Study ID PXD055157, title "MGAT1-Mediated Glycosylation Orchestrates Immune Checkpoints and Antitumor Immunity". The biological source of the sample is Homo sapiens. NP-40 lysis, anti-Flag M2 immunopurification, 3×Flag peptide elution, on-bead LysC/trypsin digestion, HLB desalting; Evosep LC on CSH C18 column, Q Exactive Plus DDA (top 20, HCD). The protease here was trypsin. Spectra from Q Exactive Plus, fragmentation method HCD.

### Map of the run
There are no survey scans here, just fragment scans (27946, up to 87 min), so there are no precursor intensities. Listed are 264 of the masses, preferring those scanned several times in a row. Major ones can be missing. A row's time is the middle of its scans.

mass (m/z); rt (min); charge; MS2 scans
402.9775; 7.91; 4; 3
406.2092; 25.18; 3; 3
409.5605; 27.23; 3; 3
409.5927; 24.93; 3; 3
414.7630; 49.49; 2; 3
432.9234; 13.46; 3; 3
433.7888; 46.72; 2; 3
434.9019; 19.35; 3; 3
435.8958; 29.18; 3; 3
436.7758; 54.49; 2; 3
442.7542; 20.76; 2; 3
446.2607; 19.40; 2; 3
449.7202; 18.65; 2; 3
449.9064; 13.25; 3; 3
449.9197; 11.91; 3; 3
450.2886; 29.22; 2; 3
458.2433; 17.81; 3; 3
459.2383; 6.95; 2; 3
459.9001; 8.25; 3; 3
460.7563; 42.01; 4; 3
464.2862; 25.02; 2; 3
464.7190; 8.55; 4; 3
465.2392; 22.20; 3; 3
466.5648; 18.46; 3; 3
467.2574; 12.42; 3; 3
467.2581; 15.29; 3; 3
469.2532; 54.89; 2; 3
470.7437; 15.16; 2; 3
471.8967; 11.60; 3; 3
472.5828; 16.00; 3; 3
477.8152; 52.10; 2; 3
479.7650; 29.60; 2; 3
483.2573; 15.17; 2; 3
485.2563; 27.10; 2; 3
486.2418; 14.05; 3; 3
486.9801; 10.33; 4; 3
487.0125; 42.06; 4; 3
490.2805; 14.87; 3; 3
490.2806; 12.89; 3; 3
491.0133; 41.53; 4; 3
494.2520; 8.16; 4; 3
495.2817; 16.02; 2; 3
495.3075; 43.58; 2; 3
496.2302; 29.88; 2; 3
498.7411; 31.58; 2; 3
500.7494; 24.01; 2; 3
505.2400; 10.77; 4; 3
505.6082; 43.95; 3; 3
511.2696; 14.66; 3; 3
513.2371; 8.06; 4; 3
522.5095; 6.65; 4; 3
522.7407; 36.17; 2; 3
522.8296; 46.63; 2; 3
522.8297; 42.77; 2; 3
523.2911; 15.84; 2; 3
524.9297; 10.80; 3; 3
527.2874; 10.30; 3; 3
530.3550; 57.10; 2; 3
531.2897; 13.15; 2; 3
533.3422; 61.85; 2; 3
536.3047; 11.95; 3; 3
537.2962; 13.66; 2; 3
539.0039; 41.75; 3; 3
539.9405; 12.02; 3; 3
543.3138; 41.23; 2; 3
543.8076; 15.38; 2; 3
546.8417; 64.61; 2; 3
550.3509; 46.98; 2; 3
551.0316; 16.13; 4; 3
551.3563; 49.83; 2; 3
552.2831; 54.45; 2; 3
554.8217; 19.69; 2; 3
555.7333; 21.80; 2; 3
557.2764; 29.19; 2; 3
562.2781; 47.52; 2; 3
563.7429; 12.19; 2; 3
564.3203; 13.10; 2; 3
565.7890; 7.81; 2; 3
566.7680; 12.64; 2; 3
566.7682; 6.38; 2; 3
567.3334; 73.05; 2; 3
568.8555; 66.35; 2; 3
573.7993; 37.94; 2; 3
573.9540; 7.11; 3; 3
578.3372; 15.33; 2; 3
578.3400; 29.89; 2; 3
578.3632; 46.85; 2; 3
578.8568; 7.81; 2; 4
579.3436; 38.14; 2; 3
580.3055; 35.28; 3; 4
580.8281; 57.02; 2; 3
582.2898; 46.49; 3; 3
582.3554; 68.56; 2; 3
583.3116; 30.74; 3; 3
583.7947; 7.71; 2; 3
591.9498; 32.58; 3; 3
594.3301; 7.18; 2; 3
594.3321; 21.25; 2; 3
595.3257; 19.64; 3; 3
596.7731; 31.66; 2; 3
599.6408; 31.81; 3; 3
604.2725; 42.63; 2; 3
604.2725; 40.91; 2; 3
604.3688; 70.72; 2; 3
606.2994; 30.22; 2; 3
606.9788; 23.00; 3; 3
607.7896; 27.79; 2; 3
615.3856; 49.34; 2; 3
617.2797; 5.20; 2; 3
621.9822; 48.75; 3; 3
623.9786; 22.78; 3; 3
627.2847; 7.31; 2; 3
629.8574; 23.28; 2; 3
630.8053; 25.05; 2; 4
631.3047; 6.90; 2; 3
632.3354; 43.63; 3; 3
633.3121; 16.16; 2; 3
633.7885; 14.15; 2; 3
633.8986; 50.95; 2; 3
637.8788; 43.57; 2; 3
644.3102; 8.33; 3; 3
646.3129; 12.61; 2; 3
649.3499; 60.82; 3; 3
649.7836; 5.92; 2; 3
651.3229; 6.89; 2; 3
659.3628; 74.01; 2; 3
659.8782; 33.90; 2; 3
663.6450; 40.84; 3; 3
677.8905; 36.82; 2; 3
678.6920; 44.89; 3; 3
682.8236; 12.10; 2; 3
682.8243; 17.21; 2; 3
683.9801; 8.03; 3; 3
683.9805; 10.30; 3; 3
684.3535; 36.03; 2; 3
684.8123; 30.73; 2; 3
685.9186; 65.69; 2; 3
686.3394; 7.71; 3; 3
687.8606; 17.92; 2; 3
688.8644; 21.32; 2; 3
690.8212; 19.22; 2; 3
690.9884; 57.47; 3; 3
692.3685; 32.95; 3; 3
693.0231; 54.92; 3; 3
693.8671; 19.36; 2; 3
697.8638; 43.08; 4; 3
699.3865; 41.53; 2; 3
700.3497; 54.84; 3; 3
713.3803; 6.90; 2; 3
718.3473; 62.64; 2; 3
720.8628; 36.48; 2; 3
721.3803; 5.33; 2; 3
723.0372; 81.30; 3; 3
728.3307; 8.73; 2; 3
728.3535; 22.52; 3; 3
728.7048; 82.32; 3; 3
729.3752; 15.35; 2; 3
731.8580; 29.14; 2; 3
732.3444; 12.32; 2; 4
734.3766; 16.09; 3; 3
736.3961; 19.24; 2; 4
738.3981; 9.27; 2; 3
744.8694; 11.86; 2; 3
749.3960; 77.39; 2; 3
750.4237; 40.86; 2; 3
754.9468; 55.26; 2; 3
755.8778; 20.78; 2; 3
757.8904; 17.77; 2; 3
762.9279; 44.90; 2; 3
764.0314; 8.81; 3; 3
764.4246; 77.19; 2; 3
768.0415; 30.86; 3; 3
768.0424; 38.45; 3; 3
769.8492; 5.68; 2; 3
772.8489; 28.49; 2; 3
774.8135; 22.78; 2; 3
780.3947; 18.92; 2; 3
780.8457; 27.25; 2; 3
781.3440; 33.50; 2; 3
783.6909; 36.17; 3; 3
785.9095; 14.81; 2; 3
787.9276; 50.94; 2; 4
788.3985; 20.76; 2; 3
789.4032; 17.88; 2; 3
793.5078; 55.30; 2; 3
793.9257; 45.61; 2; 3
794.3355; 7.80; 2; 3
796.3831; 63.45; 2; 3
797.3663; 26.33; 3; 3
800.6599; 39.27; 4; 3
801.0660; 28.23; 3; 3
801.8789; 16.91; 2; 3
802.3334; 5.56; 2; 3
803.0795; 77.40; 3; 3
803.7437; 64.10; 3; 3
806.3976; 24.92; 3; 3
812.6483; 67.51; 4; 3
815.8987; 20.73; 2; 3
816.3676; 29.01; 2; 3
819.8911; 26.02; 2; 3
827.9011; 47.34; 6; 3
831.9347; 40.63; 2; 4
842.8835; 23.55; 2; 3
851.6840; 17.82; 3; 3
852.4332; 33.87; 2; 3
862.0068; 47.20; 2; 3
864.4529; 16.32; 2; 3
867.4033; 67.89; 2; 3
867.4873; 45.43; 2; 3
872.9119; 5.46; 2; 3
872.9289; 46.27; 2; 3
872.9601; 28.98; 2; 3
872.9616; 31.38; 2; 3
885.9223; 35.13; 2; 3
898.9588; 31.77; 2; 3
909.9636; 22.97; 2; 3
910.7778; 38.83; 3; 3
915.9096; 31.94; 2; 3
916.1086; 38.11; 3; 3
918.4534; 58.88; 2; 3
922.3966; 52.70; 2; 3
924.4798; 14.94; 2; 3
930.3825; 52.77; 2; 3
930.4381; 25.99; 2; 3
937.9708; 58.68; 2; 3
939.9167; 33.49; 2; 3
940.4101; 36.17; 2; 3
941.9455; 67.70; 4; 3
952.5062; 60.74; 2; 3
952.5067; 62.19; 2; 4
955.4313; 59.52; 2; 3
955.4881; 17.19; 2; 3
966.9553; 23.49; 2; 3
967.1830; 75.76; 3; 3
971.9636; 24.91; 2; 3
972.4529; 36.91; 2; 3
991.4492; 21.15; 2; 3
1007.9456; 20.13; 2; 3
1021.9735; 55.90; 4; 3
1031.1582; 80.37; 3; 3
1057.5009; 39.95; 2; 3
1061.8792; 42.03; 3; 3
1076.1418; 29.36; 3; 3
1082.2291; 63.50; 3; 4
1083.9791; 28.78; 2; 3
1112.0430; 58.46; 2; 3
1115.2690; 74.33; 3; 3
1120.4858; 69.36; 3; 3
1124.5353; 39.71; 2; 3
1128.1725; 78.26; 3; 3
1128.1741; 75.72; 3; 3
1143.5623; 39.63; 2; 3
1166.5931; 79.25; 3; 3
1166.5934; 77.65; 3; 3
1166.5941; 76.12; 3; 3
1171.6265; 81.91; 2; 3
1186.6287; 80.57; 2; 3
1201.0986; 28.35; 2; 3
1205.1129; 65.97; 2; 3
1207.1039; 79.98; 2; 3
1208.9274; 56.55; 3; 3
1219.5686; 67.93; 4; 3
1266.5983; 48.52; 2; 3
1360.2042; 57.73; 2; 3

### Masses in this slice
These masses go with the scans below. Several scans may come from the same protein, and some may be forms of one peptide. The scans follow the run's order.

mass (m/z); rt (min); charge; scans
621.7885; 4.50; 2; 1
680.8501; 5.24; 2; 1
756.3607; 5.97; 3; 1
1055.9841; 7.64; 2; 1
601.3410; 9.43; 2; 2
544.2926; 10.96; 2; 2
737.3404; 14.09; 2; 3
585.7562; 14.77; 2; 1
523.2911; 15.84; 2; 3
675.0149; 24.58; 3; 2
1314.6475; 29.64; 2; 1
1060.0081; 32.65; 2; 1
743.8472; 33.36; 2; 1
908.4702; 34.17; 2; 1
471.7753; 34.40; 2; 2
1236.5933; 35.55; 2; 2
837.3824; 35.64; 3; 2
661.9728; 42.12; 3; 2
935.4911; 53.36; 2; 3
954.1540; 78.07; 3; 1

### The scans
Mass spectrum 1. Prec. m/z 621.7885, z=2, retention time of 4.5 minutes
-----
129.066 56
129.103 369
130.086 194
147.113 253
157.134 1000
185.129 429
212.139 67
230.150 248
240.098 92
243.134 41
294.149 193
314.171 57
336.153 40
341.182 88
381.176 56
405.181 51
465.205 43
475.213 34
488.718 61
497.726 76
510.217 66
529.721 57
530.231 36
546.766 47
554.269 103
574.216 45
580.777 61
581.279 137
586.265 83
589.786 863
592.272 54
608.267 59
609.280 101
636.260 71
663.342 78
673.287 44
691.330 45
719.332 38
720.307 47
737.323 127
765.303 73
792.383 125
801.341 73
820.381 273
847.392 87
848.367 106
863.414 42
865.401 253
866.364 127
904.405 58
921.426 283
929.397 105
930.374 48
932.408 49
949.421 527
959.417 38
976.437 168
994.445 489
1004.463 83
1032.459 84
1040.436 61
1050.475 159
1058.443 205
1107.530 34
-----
Identified fragments: {"y1": 147.113, "y2": 294.149, "y4": 574.216, "y5": 673.287, "y6": 801.341, "y7": 929.397, "y7^2+": 465.205, "y8": 1058.443, "y8^2+": 529.721, "y9^2+": 586.265, "b2": 185.129, "b3": 314.171, "b7": 820.381, "b8": 949.421, "y1-18": 129.103, "y1-17": 130.086, "y2-64": 230.150, "y3-18": 405.181, "y4-64": 510.217, "y7-64": 865.401, "y8-64": 994.445, "y8-18": 1040.436, "y8-64^2+": 497.726, "y9-64": 1107.530, "y9-64^2+": 554.269, "b8-17": 932.408, "b9-64": 1032.459, "a2": 157.134, "a7": 792.383, "a8": 921.426, "precursor-64^2+": 589.786, "int LE": 243.134}
Hits:
* ALEQQVEEM[Oxidation]K, carrying a sodium ion in place of a proton (+21.982 Da) at an undetermined site [90%]
Protein: Myosin-9 (MYH9, P35579)

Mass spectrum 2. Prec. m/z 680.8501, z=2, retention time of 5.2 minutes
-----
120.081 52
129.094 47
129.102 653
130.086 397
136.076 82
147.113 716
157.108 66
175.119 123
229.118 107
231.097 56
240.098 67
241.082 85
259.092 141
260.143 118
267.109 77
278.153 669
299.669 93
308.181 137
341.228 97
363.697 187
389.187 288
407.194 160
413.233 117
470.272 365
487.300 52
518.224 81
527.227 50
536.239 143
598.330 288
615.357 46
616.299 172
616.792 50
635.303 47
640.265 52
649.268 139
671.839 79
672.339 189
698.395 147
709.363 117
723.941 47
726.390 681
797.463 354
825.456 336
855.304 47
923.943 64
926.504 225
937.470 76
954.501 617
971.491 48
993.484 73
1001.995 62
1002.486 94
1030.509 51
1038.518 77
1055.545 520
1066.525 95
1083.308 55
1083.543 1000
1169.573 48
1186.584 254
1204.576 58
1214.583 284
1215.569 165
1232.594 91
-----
Identified fragments: {"y1": 147.113, "y2": 278.153, "y3": 407.194, "y4": 536.239, "y5": 635.303, "y10": 1204.576, "b3": 341.228, "b4": 470.272, "b5": 598.330, "b5^2+": 299.669, "b6": 726.390, "b6^2+": 363.697, "b7": 825.456, "b7^2+": 413.233, "b8": 954.501, "b9": 1083.543, "b10": 1214.583, "y1-18": 129.102, "y1-17": 130.086, "y2-18": 260.143, "y3-18": 389.187, "y4-18": 518.224, "y10-18": 1186.584, "b6-17": 709.363, "b8-17": 937.470, "b9-17": 1066.525, "a6": 698.395, "a7": 797.463, "a8": 926.504, "a9": 1055.545, "precursor-18^2+": 671.839, "precursor-17^2+": 672.339, "int VE": 229.118, "int EE-28": 231.097, "int EE-18": 241.082, "int EE": 259.092}
Hits:
* RALEQQVEEMK [99%]
Protein: Myosin-9 (MYH9, P35579)

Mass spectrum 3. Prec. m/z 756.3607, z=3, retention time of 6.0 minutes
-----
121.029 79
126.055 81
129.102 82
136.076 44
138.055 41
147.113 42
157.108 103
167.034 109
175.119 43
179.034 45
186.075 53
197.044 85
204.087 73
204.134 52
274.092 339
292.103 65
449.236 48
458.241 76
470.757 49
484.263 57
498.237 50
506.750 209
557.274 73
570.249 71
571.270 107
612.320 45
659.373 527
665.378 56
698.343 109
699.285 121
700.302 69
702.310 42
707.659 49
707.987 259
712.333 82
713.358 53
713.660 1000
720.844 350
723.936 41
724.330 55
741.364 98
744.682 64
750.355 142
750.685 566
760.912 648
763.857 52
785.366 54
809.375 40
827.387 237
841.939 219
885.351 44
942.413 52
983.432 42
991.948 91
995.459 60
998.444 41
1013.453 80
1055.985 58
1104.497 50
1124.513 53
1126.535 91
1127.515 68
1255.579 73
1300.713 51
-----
Identified fragments: none made
Hits: not identified

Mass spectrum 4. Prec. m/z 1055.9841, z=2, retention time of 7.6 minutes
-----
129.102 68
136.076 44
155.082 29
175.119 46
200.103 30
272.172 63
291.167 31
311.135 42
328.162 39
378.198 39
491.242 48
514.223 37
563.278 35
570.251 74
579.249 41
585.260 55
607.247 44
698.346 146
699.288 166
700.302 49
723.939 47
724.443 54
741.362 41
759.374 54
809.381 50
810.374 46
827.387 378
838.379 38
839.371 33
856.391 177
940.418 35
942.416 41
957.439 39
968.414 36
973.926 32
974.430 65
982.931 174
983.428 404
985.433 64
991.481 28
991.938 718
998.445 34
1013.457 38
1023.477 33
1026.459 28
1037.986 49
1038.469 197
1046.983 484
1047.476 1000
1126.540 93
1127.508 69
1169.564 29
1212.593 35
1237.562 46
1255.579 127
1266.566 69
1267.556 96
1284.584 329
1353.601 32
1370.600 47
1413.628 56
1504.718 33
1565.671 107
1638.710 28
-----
Identified fragments: none made
Hits: no confident match

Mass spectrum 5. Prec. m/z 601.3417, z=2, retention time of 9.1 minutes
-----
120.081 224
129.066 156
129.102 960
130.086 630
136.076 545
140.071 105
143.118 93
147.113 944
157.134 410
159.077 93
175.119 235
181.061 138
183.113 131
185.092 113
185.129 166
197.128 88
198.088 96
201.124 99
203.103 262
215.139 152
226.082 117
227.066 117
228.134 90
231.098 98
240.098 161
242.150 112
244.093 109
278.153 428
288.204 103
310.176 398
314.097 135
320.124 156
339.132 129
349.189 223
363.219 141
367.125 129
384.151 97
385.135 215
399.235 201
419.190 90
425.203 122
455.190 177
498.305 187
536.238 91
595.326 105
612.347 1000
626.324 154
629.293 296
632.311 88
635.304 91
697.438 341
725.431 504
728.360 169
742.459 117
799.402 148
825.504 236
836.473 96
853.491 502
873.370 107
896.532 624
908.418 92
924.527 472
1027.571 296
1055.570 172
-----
Identified fragments: {"y1": 147.113, "y2": 278.153, "y3": 349.189, "b3": 399.235, "b4": 498.305, "b5": 612.347, "b6": 725.431, "b6^2+": 363.219, "b7": 853.491, "b8": 924.527, "b9": 1055.570, "y1-18": 129.102, "y1-17": 130.086, "y9-18": 1027.571, "b5-17": 595.326, "a6": 697.438, "a8": 896.532}
Hits:
* RLEVNLQAMK [99%]
Protein: Myosin-9 (MYH9, P35579)

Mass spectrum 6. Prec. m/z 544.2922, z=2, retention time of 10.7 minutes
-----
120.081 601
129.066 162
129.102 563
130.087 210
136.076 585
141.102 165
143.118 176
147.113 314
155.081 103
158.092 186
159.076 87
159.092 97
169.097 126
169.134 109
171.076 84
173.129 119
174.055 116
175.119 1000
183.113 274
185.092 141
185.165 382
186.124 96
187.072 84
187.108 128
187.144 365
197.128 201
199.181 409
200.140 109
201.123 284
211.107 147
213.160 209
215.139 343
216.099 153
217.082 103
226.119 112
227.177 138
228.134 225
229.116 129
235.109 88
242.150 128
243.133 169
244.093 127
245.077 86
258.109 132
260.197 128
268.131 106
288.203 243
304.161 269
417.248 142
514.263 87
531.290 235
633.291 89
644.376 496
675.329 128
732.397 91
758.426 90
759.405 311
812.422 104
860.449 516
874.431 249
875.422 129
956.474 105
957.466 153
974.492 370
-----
Identified fragments: {"y1": 175.119, "y2": 304.161, "y3": 417.248, "y4": 531.290, "y5": 644.376, "y6": 759.405, "y7": 860.449, "y8": 974.492, "b2": 228.134, "y1-17": 158.092, "y4-17": 514.263, "y8-18": 956.474, "y8-17": 957.466, "b2-17": 211.107, "a2": 200.140}
Hits:
* INTDLNLER [99%]
Protein: Myosin-9 (MYH9, P35579)

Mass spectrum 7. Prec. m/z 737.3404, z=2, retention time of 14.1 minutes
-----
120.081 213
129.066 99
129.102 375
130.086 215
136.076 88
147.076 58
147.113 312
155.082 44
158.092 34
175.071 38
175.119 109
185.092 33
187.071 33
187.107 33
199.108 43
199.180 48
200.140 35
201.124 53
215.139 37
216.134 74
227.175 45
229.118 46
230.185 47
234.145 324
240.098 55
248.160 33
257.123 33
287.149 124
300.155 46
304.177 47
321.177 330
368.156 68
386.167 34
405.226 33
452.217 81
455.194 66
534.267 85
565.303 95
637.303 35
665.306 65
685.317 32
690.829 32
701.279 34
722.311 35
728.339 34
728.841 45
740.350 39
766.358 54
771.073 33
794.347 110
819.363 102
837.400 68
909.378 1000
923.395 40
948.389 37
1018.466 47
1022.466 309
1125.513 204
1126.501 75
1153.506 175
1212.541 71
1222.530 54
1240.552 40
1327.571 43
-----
Identified fragments: {"y1": 147.113, "y2": 234.145, "y3": 321.177, "y4": 452.217, "y5": 565.303, "b2": 304.177, "b3": 405.226, "b4": 534.267, "b5": 665.306, "b6": 794.347, "b7": 909.378, "b7^2+": 455.194, "b8": 1022.466, "b9": 1153.506, "b11": 1327.571, "y1-18": 129.102, "y1-17": 130.086, "y2-18": 216.134, "y8-17": 923.395, "b2-17": 287.149, "b10-18": 1222.530, "a6": 766.358, "a9": 1125.513, "precursor-18^2+": 728.339, "int SS-28": 147.076, "int SS": 175.071, "int DL-28": 201.124, "int DL": 229.118, "immonium F": 120.081, "precursor-18^2+ 13C": 728.841}
Hits:
* FRTEMEDLMSSK [99%]
Protein: Myosin-9 (MYH9, P35579)

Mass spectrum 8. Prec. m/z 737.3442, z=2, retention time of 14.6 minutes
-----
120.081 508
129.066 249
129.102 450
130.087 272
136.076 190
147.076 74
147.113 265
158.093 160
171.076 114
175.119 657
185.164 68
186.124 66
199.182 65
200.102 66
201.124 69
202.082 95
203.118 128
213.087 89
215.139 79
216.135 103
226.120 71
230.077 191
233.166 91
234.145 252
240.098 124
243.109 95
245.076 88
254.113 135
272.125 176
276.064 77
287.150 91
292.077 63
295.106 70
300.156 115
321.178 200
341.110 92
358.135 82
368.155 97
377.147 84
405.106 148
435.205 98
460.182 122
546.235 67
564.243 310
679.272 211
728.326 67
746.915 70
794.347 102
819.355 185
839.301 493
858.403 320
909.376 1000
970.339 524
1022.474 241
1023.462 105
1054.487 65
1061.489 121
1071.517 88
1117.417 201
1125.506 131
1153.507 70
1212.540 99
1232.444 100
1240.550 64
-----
The same precursor as scan 7. Recurring here: scan 7's b6, b7, b8, b9, y1, y2 and y3.
Identified fragments: {"y1": 147.113, "y2": 234.145, "y3": 321.178, "b6": 794.347, "b7": 909.376, "b8": 1022.474, "b9": 1153.507, "b10": 1240.550, "y1-18": 129.102, "y1-17": 130.087, "y2-18": 216.135, "b2-17": 287.150, "a9": 1125.506, "a10": 1212.540, "precursor-18^2+": 728.326, "immonium F": 120.081}
Hits:
* FRTEMEDLMSSK [99%]
Protein: Myosin-9 (MYH9, P35579)

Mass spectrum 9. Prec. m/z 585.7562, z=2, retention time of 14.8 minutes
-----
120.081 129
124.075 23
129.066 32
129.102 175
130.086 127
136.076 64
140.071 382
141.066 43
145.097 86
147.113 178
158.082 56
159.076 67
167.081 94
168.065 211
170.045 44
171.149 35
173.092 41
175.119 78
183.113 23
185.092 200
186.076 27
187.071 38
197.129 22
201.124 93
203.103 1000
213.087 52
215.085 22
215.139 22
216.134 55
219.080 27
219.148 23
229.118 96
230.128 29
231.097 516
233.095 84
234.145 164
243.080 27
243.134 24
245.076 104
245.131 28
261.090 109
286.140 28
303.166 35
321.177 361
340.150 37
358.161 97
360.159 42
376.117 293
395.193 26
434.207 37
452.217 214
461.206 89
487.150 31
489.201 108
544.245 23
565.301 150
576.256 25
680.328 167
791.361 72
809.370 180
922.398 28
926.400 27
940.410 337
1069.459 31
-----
Compared with scan 7, this peptide measures about 303.17 Da lighter. The peaks in common include that scan's y1, y2, y3, y4 and y5. Moved by the same mass: that scan's b4 to 231.097 (b2 here).
Identified fragments: {"y1": 147.113, "y2": 234.145, "y3": 321.177, "y4": 452.217, "y5": 565.301, "y6": 680.328, "y7": 809.370, "y8": 940.410, "y9": 1069.459, "b2": 231.097, "y1-18": 129.102, "y1-17": 130.086, "y2-18": 216.134, "y3-18": 303.166, "y4-18": 434.207, "y7-18": 791.361, "y8-18": 922.398, "b2-18": 213.087, "a2": 203.103, "int DL-28": 201.124, "int MS": 219.080, "int DL": 229.118, "int EM-28": 233.095, "int EM-18": 243.080, "int ED": 245.076, "int LM": 245.131, "int EM": 261.090, "int EDL-18": 340.150, "int EDL": 358.161, "int DLM": 360.159, "int MED": 376.117, "int MEDL": 489.201}
Hits:
* TEMEDLMSSK [99%]
Protein: Myosin-9 (MYH9, P35579)

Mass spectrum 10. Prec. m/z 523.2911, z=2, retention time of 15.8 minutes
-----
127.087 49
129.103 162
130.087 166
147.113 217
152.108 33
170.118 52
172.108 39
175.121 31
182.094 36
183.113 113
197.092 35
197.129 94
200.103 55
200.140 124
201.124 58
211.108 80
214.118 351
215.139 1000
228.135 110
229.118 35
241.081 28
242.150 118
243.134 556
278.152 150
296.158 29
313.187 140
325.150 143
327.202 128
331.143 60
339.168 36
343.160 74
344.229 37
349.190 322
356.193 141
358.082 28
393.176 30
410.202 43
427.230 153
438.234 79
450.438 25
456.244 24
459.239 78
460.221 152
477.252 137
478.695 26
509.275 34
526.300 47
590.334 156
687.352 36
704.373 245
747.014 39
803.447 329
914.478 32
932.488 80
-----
Compared with scan 5, this peptide measures about 156.10 Da lighter. The peaks in common include scan 5's y1, y2 and y3. Shifted by that mass: that scan's b3 to 243.134 (b2 here), b5 to 456.244 (b4 here).
Identified fragments: {"y1": 147.113, "y2": 278.152, "y3": 349.190, "y4": 477.252, "y5": 590.334, "y6": 704.373, "y7": 803.447, "y8": 932.488, "b2": 243.134, "b4": 456.244, "y1-18": 129.103, "y1-17": 130.087, "y4-18": 459.239, "y4-17": 460.221, "y6-17": 687.352, "y8-18": 914.478, "b4-18": 438.234, "a2": 215.139, "int QA-28": 172.108, "int QA": 200.103, "int NL-28": 200.140, "int EV-28": 201.124, "int EV-18": 211.108, "int VN": 214.118, "int NL": 228.135, "int EV": 229.118, "int LQ": 242.150, "int LQA": 313.187, "int EVN-18": 325.150, "int VNL": 327.202, "int QAM": 331.143, "int EVN": 343.160, "int NLQ": 356.193, "int NLQA": 427.230}
Hits:
* LEVNLQAMK [99%]
Protein: Myosin-9 (MYH9, P35579)

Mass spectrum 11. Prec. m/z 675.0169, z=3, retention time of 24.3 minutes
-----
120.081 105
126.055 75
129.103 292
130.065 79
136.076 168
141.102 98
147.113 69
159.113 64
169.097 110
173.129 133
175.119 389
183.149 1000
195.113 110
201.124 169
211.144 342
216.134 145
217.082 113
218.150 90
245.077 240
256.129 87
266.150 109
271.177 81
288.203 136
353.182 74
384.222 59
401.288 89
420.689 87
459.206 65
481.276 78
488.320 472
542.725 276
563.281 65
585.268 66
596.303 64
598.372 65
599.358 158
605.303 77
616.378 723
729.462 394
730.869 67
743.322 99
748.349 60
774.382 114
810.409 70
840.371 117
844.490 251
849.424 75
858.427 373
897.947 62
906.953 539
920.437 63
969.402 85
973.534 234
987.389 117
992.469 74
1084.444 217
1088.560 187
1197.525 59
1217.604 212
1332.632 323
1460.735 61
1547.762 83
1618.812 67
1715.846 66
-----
Identified fragments: {"y1": 175.119, "y2": 288.203, "y3": 401.288, "y4": 488.320, "y5": 616.378, "y6": 729.462, "y7": 844.490, "y8": 973.534, "y9": 1088.560, "y10": 1217.604, "y11": 1332.632, "y12": 1460.735, "y12^2+": 730.869, "y13": 1547.762, "y13^2+": 774.382, "y15": 1715.846, "y15^2+": 858.427, "y16^2+": 906.953, "b2": 211.144, "y2-17": 271.177, "y5-18": 598.372, "y5-17": 599.358, "y15-18^2+": 849.424, "y16-18^2+": 897.947, "a2": 183.149, "int PA-28": 141.102, "int PA": 169.097, "int SI-28": 173.129, "int PP": 195.113, "int SI": 201.124, "int SK": 216.134, "int DE-28": 217.082, "int DE": 245.077, "int PAS": 256.129, "int PPA": 266.150, "int PPAS": 353.182, "int PASK": 384.222, "int PPASK": 481.276, "int PPASKD": 596.303}
Hits:
* PLPPASKDEDEDIQSILR [99%]
Protein: Ladinin-1 (LAD1, O00515)

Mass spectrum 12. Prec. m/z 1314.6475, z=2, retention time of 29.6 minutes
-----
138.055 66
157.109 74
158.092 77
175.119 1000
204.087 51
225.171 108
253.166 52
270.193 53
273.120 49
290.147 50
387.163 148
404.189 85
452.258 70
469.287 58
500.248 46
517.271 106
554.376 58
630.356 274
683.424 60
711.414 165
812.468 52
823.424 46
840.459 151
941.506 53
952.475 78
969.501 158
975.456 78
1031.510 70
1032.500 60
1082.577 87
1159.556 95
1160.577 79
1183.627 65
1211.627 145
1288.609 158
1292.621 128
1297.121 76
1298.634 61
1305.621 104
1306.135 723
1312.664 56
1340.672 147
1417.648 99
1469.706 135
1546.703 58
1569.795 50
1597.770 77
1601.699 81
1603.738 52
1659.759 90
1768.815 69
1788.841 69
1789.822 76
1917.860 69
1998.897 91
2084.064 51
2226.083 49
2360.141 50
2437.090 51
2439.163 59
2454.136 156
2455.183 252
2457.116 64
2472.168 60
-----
Identified fragments: {"y1": 175.119, "y2": 290.147, "y3": 404.189, "y4": 517.271, "y5": 630.356, "y9": 1031.510, "y10": 1159.556, "y11": 1288.609, "y12": 1417.648, "y13": 1546.703, "y14": 1659.759, "y15": 1788.841, "y16": 1917.860, "y21": 2472.168, "b2": 270.193, "b4": 469.287, "b6": 711.414, "b7": 840.459, "b8": 969.501, "b9": 1082.577, "b10": 1211.627, "b11": 1340.672, "b12": 1469.706, "b13": 1597.770, "b15": 1768.815, "b17": 1998.897, "b21": 2454.136, "y1-18": 157.109, "y1-17": 158.092, "y2-17": 273.120, "y3-17": 387.163, "y4-17": 500.248, "y21-17": 2455.183, "b2-17": 253.166, "b4-17": 452.258, "b7-17": 823.424, "b8-17": 952.475, "a6": 683.424, "a8": 941.506, "a10": 1183.627, "a11": 1312.664, "precursor-18^2+": 1305.621, "precursor-17^2+": 1306.135}
Hits:
* RIAQLEEELEEEQGNTELINDR [99%]
Protein: Myosin-9 (MYH9, P35579)

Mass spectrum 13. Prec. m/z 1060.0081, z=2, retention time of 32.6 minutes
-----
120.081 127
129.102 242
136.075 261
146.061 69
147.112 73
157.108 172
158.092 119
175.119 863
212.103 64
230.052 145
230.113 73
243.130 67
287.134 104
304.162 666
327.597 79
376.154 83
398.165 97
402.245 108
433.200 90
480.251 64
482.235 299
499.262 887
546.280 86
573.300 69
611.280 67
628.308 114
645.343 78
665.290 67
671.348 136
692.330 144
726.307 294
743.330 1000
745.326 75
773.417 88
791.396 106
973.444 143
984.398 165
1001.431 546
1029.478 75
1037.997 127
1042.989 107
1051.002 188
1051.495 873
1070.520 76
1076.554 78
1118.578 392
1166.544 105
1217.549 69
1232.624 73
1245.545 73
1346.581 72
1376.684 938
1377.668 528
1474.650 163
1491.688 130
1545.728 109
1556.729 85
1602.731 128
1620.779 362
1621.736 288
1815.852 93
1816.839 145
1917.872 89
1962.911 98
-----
Identified fragments: {"y1": 175.119, "y2": 304.162, "y3": 433.200, "y4": 546.280, "y6": 773.417, "y9": 1118.578, "y10": 1232.624, "y12": 1376.684, "y13": 1491.688, "y14": 1620.779, "y18": 1962.911, "b5": 499.262, "b6": 628.308, "b7": 743.330, "b10": 1001.431, "b12": 1245.545, "b13": 1346.581, "b14": 1474.650, "b17": 1815.852, "y1-18": 157.108, "y1-17": 158.092, "y2-17": 287.134, "y14-18": 1602.731, "y18-17^2+": 973.444, "b5-17": 482.235, "b6-17": 611.280, "b7-17": 726.307, "b10-17": 984.398, "b13-17^2+": 665.290, "a12": 1217.549, "precursor-18^2+": 1051.002, "precursor-17^2+": 1051.495, "int NP": 212.103, "int TQ": 230.113, "int PFTQV": 573.300, "immonium F": 120.081}
Hits:
* RGLGDEDGSNPFTQVLEER [99%]
Protein: NEDD4-binding protein 3 (N4BP3, O15049)

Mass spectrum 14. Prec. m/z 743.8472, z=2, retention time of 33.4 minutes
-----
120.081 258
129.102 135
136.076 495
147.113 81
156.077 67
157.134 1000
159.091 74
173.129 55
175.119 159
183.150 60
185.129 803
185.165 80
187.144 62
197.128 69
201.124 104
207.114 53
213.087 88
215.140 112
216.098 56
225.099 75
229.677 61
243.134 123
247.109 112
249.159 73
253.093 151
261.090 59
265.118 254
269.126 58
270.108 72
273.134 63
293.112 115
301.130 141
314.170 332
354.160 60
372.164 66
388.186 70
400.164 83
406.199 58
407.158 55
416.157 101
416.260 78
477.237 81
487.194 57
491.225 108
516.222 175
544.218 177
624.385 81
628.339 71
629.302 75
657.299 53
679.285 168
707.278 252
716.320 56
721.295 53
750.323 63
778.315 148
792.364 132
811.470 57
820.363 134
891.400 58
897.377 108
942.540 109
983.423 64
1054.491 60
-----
Identified fragments: {"y3": 354.160, "y4": 491.225, "y8": 897.377, "b2": 185.129, "b3": 314.170, "b4": 477.237, "a2": 157.134, "int HYA": 372.164, "int LEY-18": 388.186, "int FDH": 400.164, "int LEY": 406.199, "int GSFD": 407.158, "int DHY": 416.157, "int SFDH": 487.194, "immonium F": 120.081, "immonium Y": 136.076}
Hits:
* ALEYLGSFDHYAT [99%]
Protein: Receptor-type tyrosine-protein phosphatase F (PTPRF, P10586) (or a close relative)

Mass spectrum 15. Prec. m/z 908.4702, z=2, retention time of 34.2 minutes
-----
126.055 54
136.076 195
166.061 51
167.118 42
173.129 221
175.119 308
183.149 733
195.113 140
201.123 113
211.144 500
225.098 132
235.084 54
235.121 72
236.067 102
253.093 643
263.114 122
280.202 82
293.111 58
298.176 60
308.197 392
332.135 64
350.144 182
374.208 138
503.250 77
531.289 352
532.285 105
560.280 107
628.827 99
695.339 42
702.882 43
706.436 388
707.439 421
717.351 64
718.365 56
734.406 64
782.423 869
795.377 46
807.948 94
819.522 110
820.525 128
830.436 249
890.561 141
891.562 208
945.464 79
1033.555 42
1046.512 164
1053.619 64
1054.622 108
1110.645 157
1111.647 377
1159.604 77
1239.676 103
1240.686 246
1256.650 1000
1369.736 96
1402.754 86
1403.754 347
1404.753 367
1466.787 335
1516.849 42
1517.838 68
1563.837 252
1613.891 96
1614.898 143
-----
Identified fragments: {"y1": 175.119, "y4": 531.289, "y6": 717.351, "y7": 830.436, "y8": 945.464, "y9": 1046.512, "y10": 1159.604, "y11": 1256.650, "y11^2+": 628.827, "y12": 1369.736, "y13": 1466.787, "y14": 1563.837, "y14^2+": 782.423, "b2": 253.093, "b3": 350.144, "b5": 560.280, "b2-18": 235.084, "b3-18": 332.135, "a2": 225.098, "a5": 532.285, "int PP-28": 167.118, "int PI-28": 183.149, "int PP": 195.113, "int PI": 211.144, "int HP": 235.121, "int PPI": 308.197}
Hits:
* DHPPIPITDLADNIER [99%]
Protein: Receptor-type tyrosine-protein phosphatase F (PTPRF, P10586)

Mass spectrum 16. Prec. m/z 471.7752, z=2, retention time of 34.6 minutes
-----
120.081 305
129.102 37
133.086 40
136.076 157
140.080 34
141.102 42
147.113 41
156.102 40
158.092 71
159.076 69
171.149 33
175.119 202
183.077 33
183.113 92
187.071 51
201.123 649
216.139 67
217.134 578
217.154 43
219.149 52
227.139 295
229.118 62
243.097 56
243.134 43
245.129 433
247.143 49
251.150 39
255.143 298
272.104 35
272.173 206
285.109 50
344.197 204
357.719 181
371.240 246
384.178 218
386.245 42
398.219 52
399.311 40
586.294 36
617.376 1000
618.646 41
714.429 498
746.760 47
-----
Identified fragments: {"y1": 175.119, "y2": 272.173, "y3": 371.240, "y5": 617.376, "y6": 714.429, "y6^2+": 357.719, "b2": 229.118, "y1-17": 158.092, "y2-17": 255.143, "a2": 201.123, "int PF-28": 217.134, "int FV-28": 219.149, "int PF": 245.129, "int FV": 247.143, "int PFV": 344.197, "immonium F": 120.081}
Hits:
* DLPFVVPR [98%]
Protein: Myosin-9 (MYH9, P35579)

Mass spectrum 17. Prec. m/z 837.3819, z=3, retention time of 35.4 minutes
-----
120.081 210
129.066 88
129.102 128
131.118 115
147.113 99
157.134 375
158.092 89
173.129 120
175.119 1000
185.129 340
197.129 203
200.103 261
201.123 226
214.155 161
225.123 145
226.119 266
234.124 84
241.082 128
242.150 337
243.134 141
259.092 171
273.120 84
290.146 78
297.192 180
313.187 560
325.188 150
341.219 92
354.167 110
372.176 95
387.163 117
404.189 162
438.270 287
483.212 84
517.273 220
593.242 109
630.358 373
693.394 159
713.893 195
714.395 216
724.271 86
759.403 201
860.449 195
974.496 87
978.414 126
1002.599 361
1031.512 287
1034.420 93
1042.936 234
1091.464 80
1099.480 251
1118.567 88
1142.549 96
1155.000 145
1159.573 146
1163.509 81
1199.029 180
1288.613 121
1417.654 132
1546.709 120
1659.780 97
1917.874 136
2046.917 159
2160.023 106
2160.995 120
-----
Compared with scan 12, the neutral mass is about 118.16 Da lighter. Shared peaks include scan 12's y5, y9, y10, y11, y12, y13, y14 and y16.
Identified fragments: {"y1": 175.119, "y2": 290.146, "y3": 404.189, "y4": 517.273, "y5": 630.358, "y6": 759.403, "y7": 860.449, "y8": 974.496, "y9": 1031.512, "y10": 1159.573, "y11": 1288.613, "y12": 1417.654, "y13": 1546.709, "y14": 1659.780, "y16": 1917.874, "y17^2+": 1042.936, "y18^2+": 1099.480, "y19^2+": 1163.509, "y20^2+": 1199.029, "b2": 185.129, "b3": 313.187, "y1-17": 158.092, "y2-17": 273.120, "y3-17": 387.163, "y10-17": 1142.549, "y17-17^2+": 1034.420, "y19-17^2+": 1155.000, "a2": 157.134, "int AQ": 200.103, "int QL-28": 214.155, "int EL-18": 225.123, "int EE-18": 241.082, "int QL": 242.150, "int EL": 243.134, "int EE": 259.092, "int LIN": 341.219, "int EEL-18": 354.167, "int EEL": 372.176}
Hits:
* IAQLEEELEEEQGNTELINDR plus a calcium ion in place of two protons (+37.947 Da), site not determined [90%]
Protein: Myosin-9 (MYH9, P35579)

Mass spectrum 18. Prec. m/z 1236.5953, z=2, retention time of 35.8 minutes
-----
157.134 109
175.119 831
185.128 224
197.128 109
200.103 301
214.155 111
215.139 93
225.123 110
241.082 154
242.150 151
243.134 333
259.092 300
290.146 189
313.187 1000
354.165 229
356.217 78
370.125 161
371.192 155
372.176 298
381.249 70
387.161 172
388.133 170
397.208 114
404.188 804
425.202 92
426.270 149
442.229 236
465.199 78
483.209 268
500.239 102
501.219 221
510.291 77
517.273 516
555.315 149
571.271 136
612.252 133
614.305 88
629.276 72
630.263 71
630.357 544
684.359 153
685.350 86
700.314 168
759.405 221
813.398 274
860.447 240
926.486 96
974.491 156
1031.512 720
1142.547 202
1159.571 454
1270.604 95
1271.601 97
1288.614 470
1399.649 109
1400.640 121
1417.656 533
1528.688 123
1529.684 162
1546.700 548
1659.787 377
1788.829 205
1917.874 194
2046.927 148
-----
Against scan 17, the neutral mass is about 37.95 Da lighter. Shared peaks include scan 17's y8, y9, y10, y11, y12, y13, y14 and y16.
Identified fragments: {"y1": 175.119, "y2": 290.146, "y3": 404.188, "y4": 517.273, "y5": 630.357, "y6": 759.405, "y7": 860.447, "y8": 974.491, "y9": 1031.512, "y10": 1159.571, "y11": 1288.614, "y12": 1417.656, "y13": 1546.700, "y14": 1659.787, "y15": 1788.829, "y16": 1917.874, "y17": 2046.927, "b2": 185.128, "b3": 313.187, "b4": 426.270, "b5": 555.315, "b6": 684.359, "b7": 813.398, "b8": 926.486, "y3-17": 387.161, "y10-17": 1142.547, "y11-18": 1270.604, "y12-18": 1399.649, "y12-17": 1400.640, "y13-18": 1528.688, "y13-17": 1529.684, "a2": 157.134, "int AQ": 200.103, "int QL-28": 214.155, "int LE-28": 215.139, "int LE-18": 225.123, "int EE-18": 241.082, "int QL": 242.150, "int LE": 243.134, "int EE": 259.092, "int LEE-18": 354.165, "int ELI": 356.217, "int EEE-18": 370.125, "int QLE": 371.192, "int LEE": 372.176, "int EEE": 388.133, "int AQLE": 442.229, "int QLEE": 500.239, "int LEEE": 501.219, "y11-18 13C": 1271.601}
Hits:
* IAQLEEELEEEQGNTELINDR [99%]
Protein: Myosin-9 (MYH9, P35579)

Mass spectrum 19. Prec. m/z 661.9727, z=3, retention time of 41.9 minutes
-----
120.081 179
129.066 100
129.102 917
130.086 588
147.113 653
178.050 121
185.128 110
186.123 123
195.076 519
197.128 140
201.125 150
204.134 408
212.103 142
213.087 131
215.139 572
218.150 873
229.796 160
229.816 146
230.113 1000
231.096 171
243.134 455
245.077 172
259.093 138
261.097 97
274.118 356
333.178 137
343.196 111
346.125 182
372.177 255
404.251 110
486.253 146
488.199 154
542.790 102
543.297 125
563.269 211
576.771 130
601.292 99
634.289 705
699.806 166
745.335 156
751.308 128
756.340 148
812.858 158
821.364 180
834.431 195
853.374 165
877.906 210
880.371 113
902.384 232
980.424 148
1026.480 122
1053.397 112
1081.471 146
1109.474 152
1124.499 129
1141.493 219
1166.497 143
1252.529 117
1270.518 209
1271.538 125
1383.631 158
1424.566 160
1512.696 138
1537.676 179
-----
Identified fragments: {"y1": 147.113, "y2": 218.150, "y3": 333.178, "y5": 563.269, "y9": 1026.480, "y10": 1141.493, "y11": 1270.518, "y12": 1383.631, "y13": 1512.696, "y14^2+": 821.364, "y15^2+": 877.906, "b2": 230.113, "b3": 343.196, "b5": 601.292, "b9": 1109.474, "y1-18": 129.102, "y1-17": 130.086, "y2-17": 201.125, "y7-17": 745.335, "y11-18": 1252.529, "y14-17^2+": 812.858, "b2-18": 212.103, "b2-17": 213.087, "a9": 1081.471, "int TED": 346.125, "int LEE": 372.177}
Hits:
* TQLEELEDELQATEDAK with a sodium ion in place of a proton (+21.982 Da) (unlocalised) [90%]
Protein: Myosin-9 (MYH9, P35579) (or a close relative)

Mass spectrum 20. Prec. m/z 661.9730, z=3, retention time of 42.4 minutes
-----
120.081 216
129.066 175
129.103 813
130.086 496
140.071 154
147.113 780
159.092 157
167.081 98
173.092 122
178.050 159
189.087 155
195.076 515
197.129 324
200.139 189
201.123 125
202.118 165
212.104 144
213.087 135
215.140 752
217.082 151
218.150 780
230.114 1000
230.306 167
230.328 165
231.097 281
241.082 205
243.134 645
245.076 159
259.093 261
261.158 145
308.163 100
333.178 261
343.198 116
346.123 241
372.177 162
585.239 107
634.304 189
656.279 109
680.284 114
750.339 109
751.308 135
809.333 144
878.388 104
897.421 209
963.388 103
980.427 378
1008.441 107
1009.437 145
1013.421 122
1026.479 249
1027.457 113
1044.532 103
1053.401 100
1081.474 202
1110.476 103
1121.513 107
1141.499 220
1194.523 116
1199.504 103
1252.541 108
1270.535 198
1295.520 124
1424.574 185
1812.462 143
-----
The same precursor as scan 19. A modification may sit on another residue here, which would move the fragments between the two sites. The peaks in common include scan 19's b2, b3, y1, y2, y3, y9, y10 and y11.
Identified fragments: {"y1": 147.113, "y2": 218.150, "y3": 333.178, "y5": 585.239, "y6": 656.279, "y8": 897.421, "y9": 1026.479, "y10": 1141.499, "y11": 1270.535, "b2": 230.114, "b3": 343.198, "y1-18": 129.103, "y1-17": 130.086, "y2-18": 200.139, "y2-17": 201.123, "y9-17": 1009.437, "y11-18": 1252.541, "b2-18": 212.104, "b2-17": 213.087, "a2": 202.118, "int LEE": 372.177}
Hits:
* TQLEELEDELQATEDAK and a sodium ion in place of a proton (+21.982 Da), position not fixed by the fragments [90%]
Protein: Myosin-9 (MYH9, P35579) (or a close relative)

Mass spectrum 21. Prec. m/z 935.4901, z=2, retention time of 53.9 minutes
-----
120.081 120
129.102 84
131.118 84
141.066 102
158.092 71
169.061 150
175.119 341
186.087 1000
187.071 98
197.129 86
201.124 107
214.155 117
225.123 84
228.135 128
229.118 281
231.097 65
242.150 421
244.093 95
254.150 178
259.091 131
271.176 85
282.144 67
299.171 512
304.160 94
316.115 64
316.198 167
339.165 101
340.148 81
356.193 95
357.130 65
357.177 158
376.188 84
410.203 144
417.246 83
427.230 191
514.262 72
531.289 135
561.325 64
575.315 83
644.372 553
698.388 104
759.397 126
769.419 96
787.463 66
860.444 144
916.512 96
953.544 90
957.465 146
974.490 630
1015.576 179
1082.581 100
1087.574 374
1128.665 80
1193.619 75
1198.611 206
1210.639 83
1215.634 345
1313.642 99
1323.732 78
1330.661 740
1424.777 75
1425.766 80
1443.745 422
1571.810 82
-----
Against scan 6, this peptide measures about 782.40 Da heavier. The peaks in common include that scan's y1, y2, y3, y4, y5, y6, y7 and y8.
Identified fragments: {"y1": 175.119, "y2": 304.160, "y3": 417.246, "y4": 531.289, "y5": 644.372, "y6": 759.397, "y7": 860.444, "y8": 974.490, "y9": 1087.574, "y10": 1215.634, "y11": 1330.661, "y12": 1443.745, "y13": 1571.810, "b2": 186.087, "b3": 299.171, "b4": 427.230, "y4-17": 514.262, "y8-17": 957.465, "y10-17": 1198.611, "y11-17": 1313.642, "b2-17": 169.061, "b3-17": 282.144, "b4-17": 410.203, "a2": 158.092, "a3": 271.176, "int ID-28": 201.124, "int LQ-28": 214.155, "int NL": 228.135, "int ID": 229.118, "int LQ": 242.150, "int DQ": 244.093, "int NLQ": 356.193, "int QID": 357.177}
Hits:
* ANLQIDQINTDLNLER [99%]
Protein: Myosin-9 (MYH9, P35579)

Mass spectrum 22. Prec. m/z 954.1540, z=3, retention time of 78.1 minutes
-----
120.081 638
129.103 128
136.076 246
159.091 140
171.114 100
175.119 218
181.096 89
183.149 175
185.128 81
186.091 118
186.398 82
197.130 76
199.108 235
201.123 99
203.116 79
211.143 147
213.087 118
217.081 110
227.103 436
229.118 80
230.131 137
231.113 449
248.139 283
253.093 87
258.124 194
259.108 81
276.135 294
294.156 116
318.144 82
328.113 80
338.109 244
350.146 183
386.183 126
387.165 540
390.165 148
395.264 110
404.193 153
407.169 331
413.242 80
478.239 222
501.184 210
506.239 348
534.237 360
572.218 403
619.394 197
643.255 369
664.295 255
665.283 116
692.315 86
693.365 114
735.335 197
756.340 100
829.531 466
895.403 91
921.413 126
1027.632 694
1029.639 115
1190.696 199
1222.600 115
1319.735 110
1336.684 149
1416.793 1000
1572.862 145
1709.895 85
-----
Identified fragments: {"y1": 175.119, "y5": 619.394, "y7": 829.531, "y9": 1027.632, "y10": 1190.696, "y11": 1319.735, "y12": 1416.793, "b2": 276.135, "b3": 404.193, "b2-18": 258.124, "b2-17": 259.108, "b3-18": 386.183, "b3-17": 387.165, "b4-17": 534.237, "b5-18": 664.295, "b5-17": 665.283, "b6-18": 735.335, "b7-18": 921.413, "a2": 248.139, "int PT-28": 171.114, "int PT-18": 181.096, "int PI-28": 183.149, "int LA": 185.128, "int VP": 197.130, "int PT": 199.108, "int PI": 211.143, "int PD": 213.087, "int PE": 227.103, "int DH": 253.093, "int HGV": 294.156, "int PDH": 350.146, "int PEY": 390.165, "int PILA": 395.264, "int PDHG": 407.169, "int PDHGV": 506.239, "immonium F": 120.081, "immonium Y": 136.076, "immonium W": 159.091}
Hits:
* QFQFMAWPDHGVPEYPTPILAFLR [90%]
Protein: Receptor-type tyrosine-protein phosphatase F (PTPRF, P10586)

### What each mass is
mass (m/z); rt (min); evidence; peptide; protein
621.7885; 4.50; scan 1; ALEQQVEEM[Oxidation]K plus a sodium ion in place of a proton (+21.982 Da), site not determined; MYH9
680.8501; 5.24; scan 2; RALEQQVEEMK; MYH9
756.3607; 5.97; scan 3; unknown; -
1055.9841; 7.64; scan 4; unknown; -
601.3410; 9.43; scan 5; RLEVNLQAMK; MYH9
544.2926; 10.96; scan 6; INTDLNLER; MYH9
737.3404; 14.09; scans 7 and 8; FRTEMEDLMSSK; MYH9
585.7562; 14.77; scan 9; TEMEDLMSSK; MYH9
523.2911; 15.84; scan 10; LEVNLQAMK; MYH9
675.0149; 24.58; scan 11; PLPPASKDEDEDIQSILR; LAD1
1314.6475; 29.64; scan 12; RIAQLEEELEEEQGNTELINDR; MYH9
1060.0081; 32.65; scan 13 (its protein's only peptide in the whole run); RGLGDEDGSNPFTQVLEER; N4BP3 (rests on one peptide)
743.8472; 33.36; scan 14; ALEYLGSFDHYAT; PTPRF (or a close relative)
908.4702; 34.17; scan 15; DHPPIPITDLADNIER; PTPRF
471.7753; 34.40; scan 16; DLPFVVPR; MYH9
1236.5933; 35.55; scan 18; IAQLEEELEEEQGNTELINDR; MYH9
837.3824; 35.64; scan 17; IAQLEEELEEEQGNTELINDR + a calcium ion in place of two protons (+37.947 Da) (site open); MYH9
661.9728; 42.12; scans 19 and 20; TQLEELEDELQATEDAK with a sodium ion in place of a proton (+21.982 Da); the site is not settled; MYH9 (or a close relative)
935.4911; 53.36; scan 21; ANLQIDQINTDLNLER; MYH9
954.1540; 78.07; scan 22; QFQFMAWPDHGVPEYPTPILAFLR; PTPRF

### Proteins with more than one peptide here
- Scans 1, 2, 5, 6, 7, 8, 9, 10, 12, 16, 17, 18, 19, 20 and 21: 12 peptides of Myosin-9 (MYH9, P35579). These scans cover residues 1502-1513, 1528-1555, 1557-1566, 1730-1751, 1755-1770 and 1925-1932 of its 1960 residues. 1 of the peptides could also come from a close relative.
- Scans 14, 15 and 22: 3 peptides of Receptor-type tyrosine-protein phosphatase F (PTPRF, P10586). These scans cover residues 1328-1343, 1508-1531 and 1895-1907 of its 1907 residues. 1 of the peptides could also come from a close relative.